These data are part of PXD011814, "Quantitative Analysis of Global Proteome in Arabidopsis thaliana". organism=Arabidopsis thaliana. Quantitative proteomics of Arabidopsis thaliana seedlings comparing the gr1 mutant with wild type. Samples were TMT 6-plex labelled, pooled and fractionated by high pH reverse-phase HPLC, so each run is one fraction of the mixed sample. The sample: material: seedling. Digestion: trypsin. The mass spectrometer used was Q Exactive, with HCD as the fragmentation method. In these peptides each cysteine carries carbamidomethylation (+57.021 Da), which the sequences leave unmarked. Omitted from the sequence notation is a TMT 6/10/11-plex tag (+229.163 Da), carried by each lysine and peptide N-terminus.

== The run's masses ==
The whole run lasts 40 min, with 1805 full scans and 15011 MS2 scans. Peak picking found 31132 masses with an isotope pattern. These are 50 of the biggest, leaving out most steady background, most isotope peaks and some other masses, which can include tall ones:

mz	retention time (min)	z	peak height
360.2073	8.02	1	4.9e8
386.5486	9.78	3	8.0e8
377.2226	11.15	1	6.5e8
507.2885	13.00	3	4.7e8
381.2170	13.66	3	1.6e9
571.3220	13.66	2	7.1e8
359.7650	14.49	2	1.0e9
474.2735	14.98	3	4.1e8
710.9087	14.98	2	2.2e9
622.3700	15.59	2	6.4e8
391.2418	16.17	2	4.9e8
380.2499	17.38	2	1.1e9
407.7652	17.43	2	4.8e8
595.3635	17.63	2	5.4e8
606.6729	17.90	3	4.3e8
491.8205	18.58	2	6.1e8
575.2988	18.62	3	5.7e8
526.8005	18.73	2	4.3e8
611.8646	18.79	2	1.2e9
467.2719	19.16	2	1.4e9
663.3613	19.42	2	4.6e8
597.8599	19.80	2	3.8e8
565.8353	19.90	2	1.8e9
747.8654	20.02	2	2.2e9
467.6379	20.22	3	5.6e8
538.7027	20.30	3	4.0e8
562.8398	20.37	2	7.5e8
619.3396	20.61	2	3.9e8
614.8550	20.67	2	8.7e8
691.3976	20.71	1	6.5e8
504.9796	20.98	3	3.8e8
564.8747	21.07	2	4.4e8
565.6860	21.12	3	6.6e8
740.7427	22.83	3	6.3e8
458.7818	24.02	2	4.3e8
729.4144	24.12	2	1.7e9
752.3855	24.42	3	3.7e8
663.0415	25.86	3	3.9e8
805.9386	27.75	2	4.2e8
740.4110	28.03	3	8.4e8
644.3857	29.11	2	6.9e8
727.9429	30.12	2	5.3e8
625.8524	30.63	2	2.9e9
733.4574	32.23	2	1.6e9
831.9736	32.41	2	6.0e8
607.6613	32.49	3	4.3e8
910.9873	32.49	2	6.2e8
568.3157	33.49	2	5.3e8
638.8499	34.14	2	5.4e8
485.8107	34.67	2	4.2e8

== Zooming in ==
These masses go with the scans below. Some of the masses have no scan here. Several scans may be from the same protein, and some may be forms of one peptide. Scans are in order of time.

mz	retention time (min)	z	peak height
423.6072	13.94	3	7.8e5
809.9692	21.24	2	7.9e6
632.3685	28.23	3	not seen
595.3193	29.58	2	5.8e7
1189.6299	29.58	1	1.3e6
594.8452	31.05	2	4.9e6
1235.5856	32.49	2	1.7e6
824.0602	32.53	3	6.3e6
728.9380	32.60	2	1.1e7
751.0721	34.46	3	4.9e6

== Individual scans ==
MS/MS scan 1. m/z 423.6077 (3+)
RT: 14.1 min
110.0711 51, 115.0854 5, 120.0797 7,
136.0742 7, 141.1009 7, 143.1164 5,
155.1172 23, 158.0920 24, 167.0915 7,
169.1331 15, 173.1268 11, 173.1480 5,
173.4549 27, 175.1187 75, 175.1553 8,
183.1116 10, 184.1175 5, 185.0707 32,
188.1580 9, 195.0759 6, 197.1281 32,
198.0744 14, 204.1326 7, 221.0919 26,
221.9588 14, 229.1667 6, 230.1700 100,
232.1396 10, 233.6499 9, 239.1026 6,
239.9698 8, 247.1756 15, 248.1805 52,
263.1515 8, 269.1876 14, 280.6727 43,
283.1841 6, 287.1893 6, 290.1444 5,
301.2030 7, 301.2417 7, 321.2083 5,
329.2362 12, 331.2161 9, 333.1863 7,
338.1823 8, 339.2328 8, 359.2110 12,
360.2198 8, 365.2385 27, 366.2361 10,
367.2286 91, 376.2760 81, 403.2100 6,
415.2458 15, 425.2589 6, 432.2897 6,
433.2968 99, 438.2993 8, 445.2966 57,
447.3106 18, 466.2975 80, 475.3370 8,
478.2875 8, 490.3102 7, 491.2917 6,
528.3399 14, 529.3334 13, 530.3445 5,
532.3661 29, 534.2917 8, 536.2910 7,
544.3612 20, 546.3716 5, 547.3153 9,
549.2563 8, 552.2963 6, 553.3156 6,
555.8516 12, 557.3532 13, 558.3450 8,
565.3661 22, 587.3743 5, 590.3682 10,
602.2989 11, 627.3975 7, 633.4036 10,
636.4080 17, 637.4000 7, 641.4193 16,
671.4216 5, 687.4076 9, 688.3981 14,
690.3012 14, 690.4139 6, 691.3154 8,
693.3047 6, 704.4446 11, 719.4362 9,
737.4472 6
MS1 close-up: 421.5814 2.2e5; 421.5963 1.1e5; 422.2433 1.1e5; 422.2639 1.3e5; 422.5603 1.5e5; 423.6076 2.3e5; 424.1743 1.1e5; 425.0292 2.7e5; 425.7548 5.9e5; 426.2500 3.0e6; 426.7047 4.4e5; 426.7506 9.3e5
Sequences that fit: {"HVVATVGK": "99%"}
Source protein: Dem-like protein (At4g33400, Q9SZB7)
Interpreted peaks:
230.1700 → tag ion
433.2968 → y2
367.2286 → b1
376.2760 → y1
466.2975 → b2
110.0711 → immonium H
532.3661 → y3
565.3661 → b3
636.4080 → b4
704.4446 → y5
633.4036 → y4
233.6499 → b2^2
719.4362 → b5-H2O
360.2198 → b5-H2O^2
438.2993 → a2
339.2328 → a1
737.4472 → b5
283.1841 → b3^2
184.1175 → b1^2

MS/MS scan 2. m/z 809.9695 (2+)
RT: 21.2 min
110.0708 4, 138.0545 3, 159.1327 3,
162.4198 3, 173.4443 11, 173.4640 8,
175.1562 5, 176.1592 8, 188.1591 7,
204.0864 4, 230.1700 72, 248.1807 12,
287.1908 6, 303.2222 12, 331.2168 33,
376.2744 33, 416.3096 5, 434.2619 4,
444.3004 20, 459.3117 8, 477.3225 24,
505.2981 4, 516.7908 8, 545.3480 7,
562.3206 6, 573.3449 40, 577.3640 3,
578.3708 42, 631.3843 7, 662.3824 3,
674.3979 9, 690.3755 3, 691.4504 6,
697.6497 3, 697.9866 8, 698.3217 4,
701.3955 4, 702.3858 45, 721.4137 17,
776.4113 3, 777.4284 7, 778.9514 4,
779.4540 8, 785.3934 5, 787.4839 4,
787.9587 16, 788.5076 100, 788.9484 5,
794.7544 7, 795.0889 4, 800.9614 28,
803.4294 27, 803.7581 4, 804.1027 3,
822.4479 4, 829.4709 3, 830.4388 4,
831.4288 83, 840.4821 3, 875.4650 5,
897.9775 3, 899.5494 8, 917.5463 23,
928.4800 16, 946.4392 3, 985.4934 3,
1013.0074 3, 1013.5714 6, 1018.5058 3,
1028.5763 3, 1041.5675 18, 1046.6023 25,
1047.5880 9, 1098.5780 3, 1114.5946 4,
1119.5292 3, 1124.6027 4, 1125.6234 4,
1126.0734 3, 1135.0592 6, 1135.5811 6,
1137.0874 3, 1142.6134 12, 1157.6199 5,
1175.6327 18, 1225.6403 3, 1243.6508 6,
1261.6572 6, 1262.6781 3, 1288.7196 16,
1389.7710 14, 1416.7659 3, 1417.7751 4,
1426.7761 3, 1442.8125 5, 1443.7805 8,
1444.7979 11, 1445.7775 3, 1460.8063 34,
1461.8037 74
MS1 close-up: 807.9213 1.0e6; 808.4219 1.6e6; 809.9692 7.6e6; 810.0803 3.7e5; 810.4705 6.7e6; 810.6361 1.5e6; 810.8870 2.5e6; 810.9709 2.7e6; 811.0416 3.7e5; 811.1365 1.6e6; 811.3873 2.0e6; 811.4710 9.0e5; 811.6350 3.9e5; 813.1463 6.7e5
Sequences that fit: {"TLEEEPITTK": "99%"}
Source protein: Pentatricopeptide repeat-containing protein At5g46580, chloroplastic (At5g46580, Q9LS25)
Interpreted peaks:
788.5076 → y5
831.4288 → b5
230.1700 → tag ion
702.3858 → b4
578.3708 → y3
573.3449 → b3
331.2168 → b1
376.2744 → y1
800.9614 → p-H2O^2
803.4294 → a5
477.3225 → y2
917.5463 → y6
444.3004 → b2
1175.6327 → y8
1041.5675 → b7
1288.7196 → y9
928.4800 → b6
1142.6134 → b8
303.2222 → a1
459.3117 → y2-H2O
545.3480 → a3
1243.6508 → b9
1013.5714 → a7
691.4504 → y4
416.3096 → a2
1157.6199 → y8-H2O
1124.6027 → b8-H2O
1028.5763 → y7-H2O
1225.6403 → b9-H2O

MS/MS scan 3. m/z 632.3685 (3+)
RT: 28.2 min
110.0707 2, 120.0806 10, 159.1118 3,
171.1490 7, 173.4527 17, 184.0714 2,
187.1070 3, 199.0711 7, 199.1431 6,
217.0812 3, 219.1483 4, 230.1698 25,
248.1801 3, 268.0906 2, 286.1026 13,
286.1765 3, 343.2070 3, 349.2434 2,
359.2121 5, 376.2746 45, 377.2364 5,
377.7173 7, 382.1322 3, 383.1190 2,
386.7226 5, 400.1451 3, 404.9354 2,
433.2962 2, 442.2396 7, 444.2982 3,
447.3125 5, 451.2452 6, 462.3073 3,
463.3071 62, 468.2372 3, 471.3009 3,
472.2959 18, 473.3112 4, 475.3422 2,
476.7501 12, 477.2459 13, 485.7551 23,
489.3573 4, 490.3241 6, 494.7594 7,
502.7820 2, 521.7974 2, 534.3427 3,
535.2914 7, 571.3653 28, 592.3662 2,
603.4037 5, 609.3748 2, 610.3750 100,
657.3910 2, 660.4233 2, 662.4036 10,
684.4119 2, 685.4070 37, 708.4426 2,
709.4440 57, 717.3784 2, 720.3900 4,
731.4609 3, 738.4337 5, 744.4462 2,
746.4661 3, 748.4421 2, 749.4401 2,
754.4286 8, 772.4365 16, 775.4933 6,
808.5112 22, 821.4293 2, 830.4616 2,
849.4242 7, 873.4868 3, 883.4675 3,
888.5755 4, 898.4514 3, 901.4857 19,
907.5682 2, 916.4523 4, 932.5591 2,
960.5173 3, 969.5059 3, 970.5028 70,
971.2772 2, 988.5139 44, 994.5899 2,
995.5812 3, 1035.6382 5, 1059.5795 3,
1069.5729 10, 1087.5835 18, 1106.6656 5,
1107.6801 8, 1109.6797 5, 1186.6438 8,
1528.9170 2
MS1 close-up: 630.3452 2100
Sequences that fit: {"EIVNSESVVVFSK": "99%"}
Source protein: Glutaredoxin-C2 (GRXC2, Q9FNE2)
Interpreted peaks:
610.3750 → y3
970.5028 → b7-H2O
463.3071 → y2
709.4440 → y4
376.2746 → y1
988.5139 → b7
685.4070 → b4
571.3653 → b3
230.1698 → tag ion
808.5112 → y5
901.4857 → b6
1087.5835 → b8
472.2959 → b2
772.4365 → b5
120.0806 → immonium F
1069.5729 → b8-H2O
1186.6438 → b9
754.4286 → b5-H2O
171.1490 → internal VV-CO
199.0711 → internal SE-H2O
199.1431 → internal VV
359.2121 → b1
1059.5795 → a8
159.1118 → internal SV-CO
873.4868 → a6
883.4675 → b6-H2O
960.5173 → a7
217.0812 → internal SE
187.1070 → internal SV
286.1765 → internal SVV
444.2982 → a2
744.4462 → a5
592.3662 → y3-H2O

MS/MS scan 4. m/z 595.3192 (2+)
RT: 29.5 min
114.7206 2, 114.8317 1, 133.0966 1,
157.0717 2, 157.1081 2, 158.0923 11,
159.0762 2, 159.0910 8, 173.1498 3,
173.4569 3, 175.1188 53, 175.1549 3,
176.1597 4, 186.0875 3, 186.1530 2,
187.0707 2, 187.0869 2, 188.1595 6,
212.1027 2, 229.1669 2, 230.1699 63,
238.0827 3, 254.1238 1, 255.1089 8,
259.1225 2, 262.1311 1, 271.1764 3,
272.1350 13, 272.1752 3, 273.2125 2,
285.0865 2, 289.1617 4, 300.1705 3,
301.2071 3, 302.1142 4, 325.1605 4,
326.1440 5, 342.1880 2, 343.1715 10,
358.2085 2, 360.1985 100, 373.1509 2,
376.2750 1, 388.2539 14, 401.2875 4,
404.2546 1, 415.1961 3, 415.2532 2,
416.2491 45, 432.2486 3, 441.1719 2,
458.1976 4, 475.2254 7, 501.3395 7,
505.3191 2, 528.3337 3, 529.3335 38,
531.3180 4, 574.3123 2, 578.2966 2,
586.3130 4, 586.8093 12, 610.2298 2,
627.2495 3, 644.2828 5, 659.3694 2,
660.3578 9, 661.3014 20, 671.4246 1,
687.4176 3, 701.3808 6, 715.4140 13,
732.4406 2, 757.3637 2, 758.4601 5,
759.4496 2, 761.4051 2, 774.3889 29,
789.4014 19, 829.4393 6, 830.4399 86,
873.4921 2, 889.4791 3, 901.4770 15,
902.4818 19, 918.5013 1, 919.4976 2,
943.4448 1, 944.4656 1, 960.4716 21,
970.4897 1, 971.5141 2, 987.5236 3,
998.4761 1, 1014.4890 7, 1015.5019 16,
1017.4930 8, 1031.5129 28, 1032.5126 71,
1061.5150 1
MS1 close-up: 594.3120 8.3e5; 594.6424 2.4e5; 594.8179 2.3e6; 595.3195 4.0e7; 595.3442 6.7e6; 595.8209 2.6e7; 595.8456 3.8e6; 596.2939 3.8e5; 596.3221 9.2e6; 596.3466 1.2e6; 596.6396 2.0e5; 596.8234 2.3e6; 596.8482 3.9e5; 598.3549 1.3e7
Sequences that fit: {"WIWDANR": "99%"}
Source protein: EP1-like glycoprotein 2 (At1g78830, Q9ZVA2) (or a close relative)
Interpreted peaks:
360.1985 → y3
830.4399 → b4
230.1699 → tag ion
175.1188 → y1
416.2491 → b1
529.3335 → b2
774.3889 → y6
661.3014 → y5
901.4770 → b5
388.2539 → a1
272.1350 → y2-NH3
715.4140 → b3
586.8093 → p-NH3^2
158.0923 → y1-NH3
343.1715 → y3-NH3
159.0910 → immonium W
475.2254 → y4
501.3395 → a2
644.2828 → y5-NH3
586.3130 → p-H2O^2
289.1617 → y2
302.1142 → internal WD
458.1976 → y4-NH3
186.0875 → internal AN
687.4176 → a3
415.1961 → internal IWD
300.1705 → internal IW
272.1752 → internal IW-CO
757.3637 → y6-NH3
187.0707 → internal DA
373.1509 → internal WDA
342.1880 → y3-H2O
157.1081 → y1-H2O
159.0762 → internal DA-CO
Another precursor seems to contribute: AMVEELLR, charge 2, m/z 595.34; its peaks: y3 401.2875, b2 432.2486, b3 531.3180, y5 659.3694, b4 660.3578, b5 789.4014, y7 889.4791, b6 902.4818

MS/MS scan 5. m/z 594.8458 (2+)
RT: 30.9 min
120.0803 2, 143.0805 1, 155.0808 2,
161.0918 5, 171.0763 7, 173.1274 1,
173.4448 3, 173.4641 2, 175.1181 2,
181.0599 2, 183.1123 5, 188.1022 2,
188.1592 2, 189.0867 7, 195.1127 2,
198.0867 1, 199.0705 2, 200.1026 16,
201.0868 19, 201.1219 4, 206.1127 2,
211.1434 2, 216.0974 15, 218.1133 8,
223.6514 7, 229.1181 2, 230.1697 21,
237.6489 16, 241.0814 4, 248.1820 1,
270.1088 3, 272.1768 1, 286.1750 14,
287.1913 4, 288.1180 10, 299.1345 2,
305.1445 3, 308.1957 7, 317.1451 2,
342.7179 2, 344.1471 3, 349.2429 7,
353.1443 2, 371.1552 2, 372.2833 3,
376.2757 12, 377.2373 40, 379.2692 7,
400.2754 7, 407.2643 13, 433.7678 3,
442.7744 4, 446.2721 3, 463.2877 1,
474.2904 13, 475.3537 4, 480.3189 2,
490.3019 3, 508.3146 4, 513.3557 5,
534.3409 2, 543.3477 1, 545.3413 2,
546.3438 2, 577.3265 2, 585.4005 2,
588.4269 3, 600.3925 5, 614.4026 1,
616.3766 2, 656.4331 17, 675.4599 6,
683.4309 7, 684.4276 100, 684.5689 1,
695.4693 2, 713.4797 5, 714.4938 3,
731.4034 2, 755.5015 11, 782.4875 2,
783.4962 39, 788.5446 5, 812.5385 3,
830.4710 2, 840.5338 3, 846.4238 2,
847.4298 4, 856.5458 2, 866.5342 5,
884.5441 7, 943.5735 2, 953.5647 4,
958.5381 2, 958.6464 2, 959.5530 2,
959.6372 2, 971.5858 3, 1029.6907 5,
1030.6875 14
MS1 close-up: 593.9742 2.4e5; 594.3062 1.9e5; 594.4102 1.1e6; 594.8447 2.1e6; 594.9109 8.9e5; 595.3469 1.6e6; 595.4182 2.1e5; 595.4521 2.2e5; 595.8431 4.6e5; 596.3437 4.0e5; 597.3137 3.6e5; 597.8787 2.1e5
Sequences that fit: {"FPPLVTSQA": "99%"}
Source protein: Pentatricopeptide repeat-containing protein At5g46580, chloroplastic (At5g46580, Q9LS25)
Interpreted peaks:
684.4276 → b4
377.2373 → b1
783.4962 → b5
230.1697 → tag ion
201.0868 → y2-NH3
656.4331 → a4
200.1026 → y2-H2O
216.0974 → internal SQ
474.2904 → b2
407.2643 → internal PPLV
755.5015 → a5
288.1180 → y3-NH3
218.1133 → y2
884.5441 → b6
349.2429 → a1
189.0867 → internal TS
171.0763 → internal TS-H2O
308.1957 → internal PPL
183.1123 → internal VT-H2O
866.5342 → b6-H2O
161.0918 → internal TS-CO
953.5647 → b7-H2O
201.1219 → internal VT
508.3146 → internal PPLVT
305.1445 → y3
299.1345 → internal TSQ-H2O
120.0803 → immonium F
317.1451 → internal TSQ
211.1434 → internal PL
188.1022 → internal SQ-CO
856.5458 → a6
195.1127 → internal PP
198.0867 → internal SQ-H2O
173.1274 → internal VT-CO
543.3477 → a3

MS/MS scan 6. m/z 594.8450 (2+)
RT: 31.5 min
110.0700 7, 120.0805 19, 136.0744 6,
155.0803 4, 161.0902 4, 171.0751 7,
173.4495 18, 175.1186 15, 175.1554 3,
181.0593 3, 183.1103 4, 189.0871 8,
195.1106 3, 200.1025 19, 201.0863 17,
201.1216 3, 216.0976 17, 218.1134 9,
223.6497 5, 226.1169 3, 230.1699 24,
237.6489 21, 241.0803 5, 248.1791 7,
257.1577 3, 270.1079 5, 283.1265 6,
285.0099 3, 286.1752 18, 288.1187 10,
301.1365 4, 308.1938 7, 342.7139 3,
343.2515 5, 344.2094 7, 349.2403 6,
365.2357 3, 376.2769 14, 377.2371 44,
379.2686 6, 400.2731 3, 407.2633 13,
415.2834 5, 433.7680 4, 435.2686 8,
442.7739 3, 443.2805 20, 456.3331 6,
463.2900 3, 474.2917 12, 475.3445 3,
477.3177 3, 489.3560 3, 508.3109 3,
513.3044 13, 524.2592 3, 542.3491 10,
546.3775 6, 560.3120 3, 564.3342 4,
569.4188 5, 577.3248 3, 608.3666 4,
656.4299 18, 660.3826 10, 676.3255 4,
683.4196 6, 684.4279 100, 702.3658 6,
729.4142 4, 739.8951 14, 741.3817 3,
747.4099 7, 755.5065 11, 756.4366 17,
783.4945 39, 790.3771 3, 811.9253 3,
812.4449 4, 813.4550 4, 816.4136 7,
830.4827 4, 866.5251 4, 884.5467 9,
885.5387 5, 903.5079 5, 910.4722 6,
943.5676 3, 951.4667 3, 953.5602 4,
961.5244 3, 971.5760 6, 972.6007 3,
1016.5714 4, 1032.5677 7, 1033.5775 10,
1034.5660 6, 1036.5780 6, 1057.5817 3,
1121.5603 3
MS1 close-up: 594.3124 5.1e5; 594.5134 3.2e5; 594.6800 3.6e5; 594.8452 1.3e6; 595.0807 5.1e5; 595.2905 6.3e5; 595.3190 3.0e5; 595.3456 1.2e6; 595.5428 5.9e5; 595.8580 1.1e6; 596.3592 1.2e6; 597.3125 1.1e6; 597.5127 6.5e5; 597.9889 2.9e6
Same precursor as scan 5. The peaks in common include that scan's b1, b2, b4, b5, b6 and y2.
Sequences that fit: {"FPPLVTSQA": "98%"}
Source protein: Pentatricopeptide repeat-containing protein At5g46580, chloroplastic (At5g46580, Q9LS25)
Interpreted peaks:
684.4279 → b4
377.2371 → b1
783.4945 → b5
230.1699 → tag ion
200.1025 → y2-H2O
120.0805 → immonium F
656.4299 → a4
201.0863 → y2-NH3
407.2633 → internal PPLV
474.2917 → b2
755.5065 → a5
288.1187 → y3-NH3
884.5467 → b6
218.1134 → y2
349.2403 → a1
971.5760 → b7
813.4550 → y8 isotope
812.4449 → y8
953.5602 → b7-H2O
866.5251 → b6-H2O
508.3109 → internal PPLVT

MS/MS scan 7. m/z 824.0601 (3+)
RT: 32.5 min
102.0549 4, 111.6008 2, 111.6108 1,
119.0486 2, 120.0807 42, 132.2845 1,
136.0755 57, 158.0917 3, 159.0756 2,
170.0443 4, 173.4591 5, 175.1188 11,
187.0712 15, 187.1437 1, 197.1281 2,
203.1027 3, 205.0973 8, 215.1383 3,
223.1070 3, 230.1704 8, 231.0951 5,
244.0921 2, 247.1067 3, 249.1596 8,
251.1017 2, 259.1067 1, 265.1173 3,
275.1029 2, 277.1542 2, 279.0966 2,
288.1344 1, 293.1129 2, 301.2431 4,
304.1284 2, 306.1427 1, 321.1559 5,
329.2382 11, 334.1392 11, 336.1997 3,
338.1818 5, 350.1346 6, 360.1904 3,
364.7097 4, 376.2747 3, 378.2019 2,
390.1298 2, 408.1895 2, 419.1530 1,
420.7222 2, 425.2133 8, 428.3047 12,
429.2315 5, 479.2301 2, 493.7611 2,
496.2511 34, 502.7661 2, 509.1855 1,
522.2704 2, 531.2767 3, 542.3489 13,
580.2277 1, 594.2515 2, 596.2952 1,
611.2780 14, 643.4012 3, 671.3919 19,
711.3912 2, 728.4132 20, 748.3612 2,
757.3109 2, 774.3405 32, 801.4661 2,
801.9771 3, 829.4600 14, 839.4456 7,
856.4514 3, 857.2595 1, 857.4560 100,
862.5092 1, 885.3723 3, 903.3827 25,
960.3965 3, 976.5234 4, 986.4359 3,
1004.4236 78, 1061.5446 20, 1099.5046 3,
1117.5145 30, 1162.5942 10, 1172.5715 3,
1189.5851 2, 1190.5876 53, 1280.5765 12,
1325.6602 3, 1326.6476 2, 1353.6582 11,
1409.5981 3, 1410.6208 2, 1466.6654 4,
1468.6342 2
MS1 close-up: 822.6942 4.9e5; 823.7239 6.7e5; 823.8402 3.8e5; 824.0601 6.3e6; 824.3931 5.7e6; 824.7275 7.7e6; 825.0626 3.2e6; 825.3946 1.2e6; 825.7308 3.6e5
Sequences that fit: {"VVNEGEFGEYITEYDASYR": "99%"}
Source protein: EP1-like glycoprotein 2 (At1g78830, Q9ZVA2)
Interpreted peaks:
857.4560 → b6
1004.4236 → y8
136.0755 → immonium Y
1190.5876 → b9
120.0807 → immonium F
496.2511 → y4
774.3405 → y6
1117.5145 → y9
903.3827 → y7
728.4132 → b5
1061.5446 → b8
671.3919 → b4
187.0712 → internal EG
611.2780 → y5
829.4600 → a6
542.3489 → b3
1280.5765 → y10
428.3047 → b2
334.1392 → internal GEF
329.2382 → b1
175.1188 → y1
1353.6582 → b10
1162.5942 → a9
205.0973 → internal FG
230.1704 → tag ion
425.2133 → y3
249.1596 → internal YI-CO
839.4456 → b6-H2O
350.1346 → internal GEY
338.1818 → y2
231.0951 → internal TE
321.1559 → y2-NH3
301.2431 → a1
102.0549 → immonium E
643.4012 → a4
1325.6602 → a10
203.1027 → internal TE-CO
223.1070 → internal SY-CO
158.0917 → y1-NH3
1099.5046 → y9-H2O
885.3723 → y7-H2O
1172.5715 → b9-H2O
265.1173 → internal EY-CO
215.1383 → internal IT
360.1904 → internal YIT-H2O
293.1129 → internal EY
594.2515 → y5-NH3
197.1281 → internal IT-H2O
408.1895 → y3-NH3
378.2019 → internal YIT
279.0966 → internal YD
244.0921 → internal NE
159.0756 → internal AS
251.1017 → internal SY
757.3109 → y6-NH3
275.1029 → internal EY-H2O
711.3912 → b5-NH3
277.1542 → internal YI
306.1427 → y5^2
187.1437 → internal IT-CO
509.1855 → internal TEYD

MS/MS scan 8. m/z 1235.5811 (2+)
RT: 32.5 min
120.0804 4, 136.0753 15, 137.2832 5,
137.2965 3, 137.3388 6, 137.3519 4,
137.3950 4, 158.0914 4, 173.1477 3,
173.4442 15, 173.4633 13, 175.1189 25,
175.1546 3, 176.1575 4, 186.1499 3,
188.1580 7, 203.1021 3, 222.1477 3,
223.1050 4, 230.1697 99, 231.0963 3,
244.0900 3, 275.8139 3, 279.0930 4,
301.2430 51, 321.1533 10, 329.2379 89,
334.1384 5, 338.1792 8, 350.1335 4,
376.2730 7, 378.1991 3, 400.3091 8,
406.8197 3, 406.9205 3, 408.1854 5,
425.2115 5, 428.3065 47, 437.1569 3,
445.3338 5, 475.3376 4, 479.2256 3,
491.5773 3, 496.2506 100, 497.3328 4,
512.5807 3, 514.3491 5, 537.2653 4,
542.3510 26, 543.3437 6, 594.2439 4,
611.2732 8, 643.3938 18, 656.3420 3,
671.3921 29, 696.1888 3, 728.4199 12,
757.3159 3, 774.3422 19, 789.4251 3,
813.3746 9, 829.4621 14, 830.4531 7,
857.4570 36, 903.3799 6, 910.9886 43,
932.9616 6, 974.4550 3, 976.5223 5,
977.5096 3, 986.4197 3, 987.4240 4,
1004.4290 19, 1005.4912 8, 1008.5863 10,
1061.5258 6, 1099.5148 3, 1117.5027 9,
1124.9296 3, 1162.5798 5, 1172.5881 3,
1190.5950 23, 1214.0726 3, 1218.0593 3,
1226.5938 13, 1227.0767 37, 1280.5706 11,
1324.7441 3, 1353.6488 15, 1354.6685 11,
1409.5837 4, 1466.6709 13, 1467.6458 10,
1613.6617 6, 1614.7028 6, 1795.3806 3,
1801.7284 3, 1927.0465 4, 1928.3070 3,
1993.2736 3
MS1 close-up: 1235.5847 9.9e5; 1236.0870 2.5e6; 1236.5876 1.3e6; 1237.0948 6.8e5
The same neutral mass as scan 7, in a different charge state and at about the same time. The peaks in common include that scan's y3, y4, y5, y6, y7, y8, y9 and y10.
Sequences that fit: {"VVNEGEFGEYITEYDASYR": "99%"}
Source protein: EP1-like glycoprotein 2 (At1g78830, Q9ZVA2)
Interpreted peaks:
496.2506 → y4
230.1697 → tag ion
329.2379 → b1
301.2430 → a1
428.3065 → b2
1227.0767 → p-NH3^2
857.4570 → b6
671.3921 → b4
542.3510 → b3
175.1189 → y1
1190.5950 → b9
774.3422 → y6
1004.4290 → y8
643.3938 → a4
136.0753 → immonium Y
1353.6488 → b10
829.4621 → a6
1466.6709 → y12
1226.5938 → p-H2O^2
728.4199 → b5
1280.5706 → y10
321.1533 → y2-NH3
1117.5027 → y9
611.2732 → y5
400.3091 → a2
338.1792 → y2
903.3799 → y7
1061.5258 → b8
425.2115 → y3
408.1854 → y3-NH3
514.3491 → a3
334.1384 → internal GEF
350.1335 → internal GEY
158.0914 → y1-NH3
120.0804 → immonium F
987.4240 → y8-NH3
594.2439 → y5-NH3
231.0963 → internal TE
479.2256 → y4-NH3
986.4197 → y8-H2O
1099.5148 → y9-H2O
757.3159 → y6-NH3
378.1991 → internal YIT
244.0900 → internal NE
203.1021 → internal TE-CO
1172.5881 → b9-H2O

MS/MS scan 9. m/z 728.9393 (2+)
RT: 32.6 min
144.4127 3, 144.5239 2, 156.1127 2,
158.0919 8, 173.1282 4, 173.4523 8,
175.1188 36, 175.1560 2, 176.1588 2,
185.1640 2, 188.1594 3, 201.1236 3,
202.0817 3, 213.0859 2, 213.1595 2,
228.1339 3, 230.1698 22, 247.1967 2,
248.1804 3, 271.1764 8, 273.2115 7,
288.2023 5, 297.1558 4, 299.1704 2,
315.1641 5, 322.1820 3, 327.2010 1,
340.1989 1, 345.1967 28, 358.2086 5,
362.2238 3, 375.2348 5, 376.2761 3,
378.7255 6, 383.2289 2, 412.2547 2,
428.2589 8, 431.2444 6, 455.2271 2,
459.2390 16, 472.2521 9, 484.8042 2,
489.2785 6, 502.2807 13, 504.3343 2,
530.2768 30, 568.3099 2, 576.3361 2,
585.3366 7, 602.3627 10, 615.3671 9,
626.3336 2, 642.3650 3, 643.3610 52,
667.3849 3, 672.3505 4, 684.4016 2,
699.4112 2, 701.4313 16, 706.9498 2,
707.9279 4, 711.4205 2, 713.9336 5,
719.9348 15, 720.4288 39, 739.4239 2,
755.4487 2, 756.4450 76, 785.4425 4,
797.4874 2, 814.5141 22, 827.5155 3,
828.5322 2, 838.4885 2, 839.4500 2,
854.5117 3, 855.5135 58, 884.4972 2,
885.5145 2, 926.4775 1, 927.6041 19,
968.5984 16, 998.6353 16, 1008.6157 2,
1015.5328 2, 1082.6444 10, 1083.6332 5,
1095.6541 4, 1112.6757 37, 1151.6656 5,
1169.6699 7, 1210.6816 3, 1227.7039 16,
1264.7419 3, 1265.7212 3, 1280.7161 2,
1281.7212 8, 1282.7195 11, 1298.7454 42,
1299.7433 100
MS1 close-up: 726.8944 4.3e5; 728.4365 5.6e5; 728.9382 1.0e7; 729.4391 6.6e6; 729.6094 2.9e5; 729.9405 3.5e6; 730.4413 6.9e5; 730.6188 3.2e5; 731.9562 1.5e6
Sequences that fit: {"DNALLVLNSLR": "99%"}
Source protein: Pentatricopeptide repeat-containing protein At5g46580, chloroplastic (At5g46580, Q9LS25)
Interpreted peaks:
756.4450 → b5
855.5135 → b6
643.3610 → b4
720.4288 → p-NH3^2
1112.6757 → y10
175.1188 → y1
530.2768 → b3
345.1967 → b1
230.1698 → tag ion
814.5141 → y7
927.6041 → y8
968.5984 → b7
998.6353 → y9
701.4313 → y6
459.2390 → b2
719.9348 → p-H2O^2
502.2807 → a3
602.3627 → y5
1082.6444 → b8
615.3671 → a4
472.2521 → y4-NH3
271.1764 → y2-NH3
158.0919 → y1-NH3
1169.6699 → b9
585.3366 → y5-NH3
431.2444 → a2
489.2785 → y4
358.2086 → y3-NH3
288.2023 → y2
375.2348 → y3
1151.6656 → b9-H2O
315.1641 → internal LNS
297.1558 → internal LNS-H2O
1095.6541 → y10-NH3
173.1282 → internal SL-CO
827.5155 → a6
201.1236 → internal SL
228.1339 → internal LN
1265.7212 → b10-NH3
1264.7419 → b10-H2O
202.0817 → internal NS
213.1595 → internal LV
838.4885 → b6-NH3
739.4239 → b5-NH3
185.1640 → internal LV-CO
299.1704 → internal NAL
684.4016 → y6-NH3
412.2547 → internal NALL
797.4874 → y7-NH3
626.3336 → b4-NH3
327.2010 → internal VLN

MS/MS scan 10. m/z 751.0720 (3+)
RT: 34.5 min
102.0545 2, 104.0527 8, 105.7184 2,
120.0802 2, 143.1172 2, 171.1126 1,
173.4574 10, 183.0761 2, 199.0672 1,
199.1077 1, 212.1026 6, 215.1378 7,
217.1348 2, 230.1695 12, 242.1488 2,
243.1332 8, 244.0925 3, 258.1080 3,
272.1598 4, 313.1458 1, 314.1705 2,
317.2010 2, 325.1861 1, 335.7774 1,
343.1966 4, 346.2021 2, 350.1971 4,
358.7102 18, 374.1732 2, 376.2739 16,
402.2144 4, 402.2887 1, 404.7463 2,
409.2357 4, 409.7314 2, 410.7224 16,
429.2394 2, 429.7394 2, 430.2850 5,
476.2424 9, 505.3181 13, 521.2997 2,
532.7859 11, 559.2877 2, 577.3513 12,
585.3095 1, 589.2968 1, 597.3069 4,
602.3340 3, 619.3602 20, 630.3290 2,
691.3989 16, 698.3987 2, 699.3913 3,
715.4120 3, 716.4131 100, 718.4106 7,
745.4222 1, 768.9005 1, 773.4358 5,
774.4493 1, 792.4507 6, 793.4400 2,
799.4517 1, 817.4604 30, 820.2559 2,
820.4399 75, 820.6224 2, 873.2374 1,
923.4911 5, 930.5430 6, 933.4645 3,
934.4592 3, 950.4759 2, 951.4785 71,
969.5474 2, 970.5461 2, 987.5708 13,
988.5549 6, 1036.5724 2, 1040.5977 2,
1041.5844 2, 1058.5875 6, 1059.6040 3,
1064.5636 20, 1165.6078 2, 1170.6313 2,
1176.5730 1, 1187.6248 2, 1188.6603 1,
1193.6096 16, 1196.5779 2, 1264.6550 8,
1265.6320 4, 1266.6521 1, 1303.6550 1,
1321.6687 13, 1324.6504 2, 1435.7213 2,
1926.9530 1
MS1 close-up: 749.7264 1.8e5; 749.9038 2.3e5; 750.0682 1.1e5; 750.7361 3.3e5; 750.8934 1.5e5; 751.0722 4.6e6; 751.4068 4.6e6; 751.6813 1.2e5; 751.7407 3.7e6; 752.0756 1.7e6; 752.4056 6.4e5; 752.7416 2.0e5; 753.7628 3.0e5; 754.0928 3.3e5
Sequences that fit: {"SLFNEMLEAGLTPNEK": "99%"}
Source protein: Pentatricopeptide repeat-containing protein At5g46580, chloroplastic (At5g46580, Q9LS25)
Interpreted peaks:
716.4131 → y4
820.4399 → b5
951.4785 → b6
817.4604 → y5
1064.5636 → b7
619.3602 → y3
358.7102 → y4^2
376.2739 → y1
691.3989 → b4
1193.6096 → b8
1321.6687 → b10
505.3181 → y2
987.5708 → y7
577.3513 → b3
230.1695 → tag ion
104.0527 → immonium M
1264.6550 → b9
243.1332 → internal LE
215.1378 → internal LT
930.5430 → y6
212.1026 → internal PN
1058.5875 → y8
430.2850 → b2
272.1598 → internal GLT
350.1971 → y4-NH3^2
343.1966 → internal AGLT
409.2357 → y5^2
244.0925 → internal NE
934.4592 → b6-NH3
258.1080 → internal EAG
933.4645 → b6-H2O
699.3913 → y4-NH3
602.3340 → y3-NH3
698.3987 → y4-H2O
374.1732 → internal EML
1036.5724 → a7
1165.6078 → a8
102.0545 → immonium E
1040.5977 → y8-H2O
242.1488 → internal AGL
970.5461 → y7-NH3
969.5474 → y7-H2O
120.0802 → immonium F
143.1172 → internal GL-CO
521.2997 → y8-NH3^2
1041.5844 → y8-NH3
1170.6313 → y9-NH3
317.2010 → b1
314.1705 → internal LEA
1303.6550 → b10-H2O
199.1077 → internal TP
1176.5730 → b8-NH3
799.4517 → y5-H2O
171.1126 → internal GL
402.2887 → a2

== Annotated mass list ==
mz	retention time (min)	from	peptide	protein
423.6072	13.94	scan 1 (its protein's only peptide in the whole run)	HVVATVGK	Dem-like protein (Q9SZB7) (rests on one peptide)
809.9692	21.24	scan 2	TLEEEPITTK	At5g46580
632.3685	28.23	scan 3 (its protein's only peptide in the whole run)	EIVNSESVVVFSK	GRXC2 (rests on one peptide)
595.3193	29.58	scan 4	WIWDANR	At1g78830 (or a close relative)
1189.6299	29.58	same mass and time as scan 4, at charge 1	WIWDANR	At1g78830 (or a close relative)
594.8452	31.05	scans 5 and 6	FPPLVTSQA	At5g46580
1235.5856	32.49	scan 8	VVNEGEFGEYITEYDASYR	At1g78830
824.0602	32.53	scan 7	VVNEGEFGEYITEYDASYR	At1g78830
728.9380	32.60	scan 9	DNALLVLNSLR	At5g46580
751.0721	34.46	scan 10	SLFNEMLEAGLTPNEK	At5g46580

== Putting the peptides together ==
- Scans 2, 5, 6, 9 and 10: 4 peptides of Pentatricopeptide repeat-containing protein At5g46580, chloroplastic (At5g46580, Q9LS25). These scans cover residues 52-61, 154-164, 347-362 and 703-711 of its 711 residues.
- Scans 4, 7 and 8: 2 peptides of EP1-like glycoprotein 2 (At1g78830, Q9ZVA2). These scans cover residues 32-50 and 93-99 of its 455 residues. 1 of the peptides could also come from a close relative.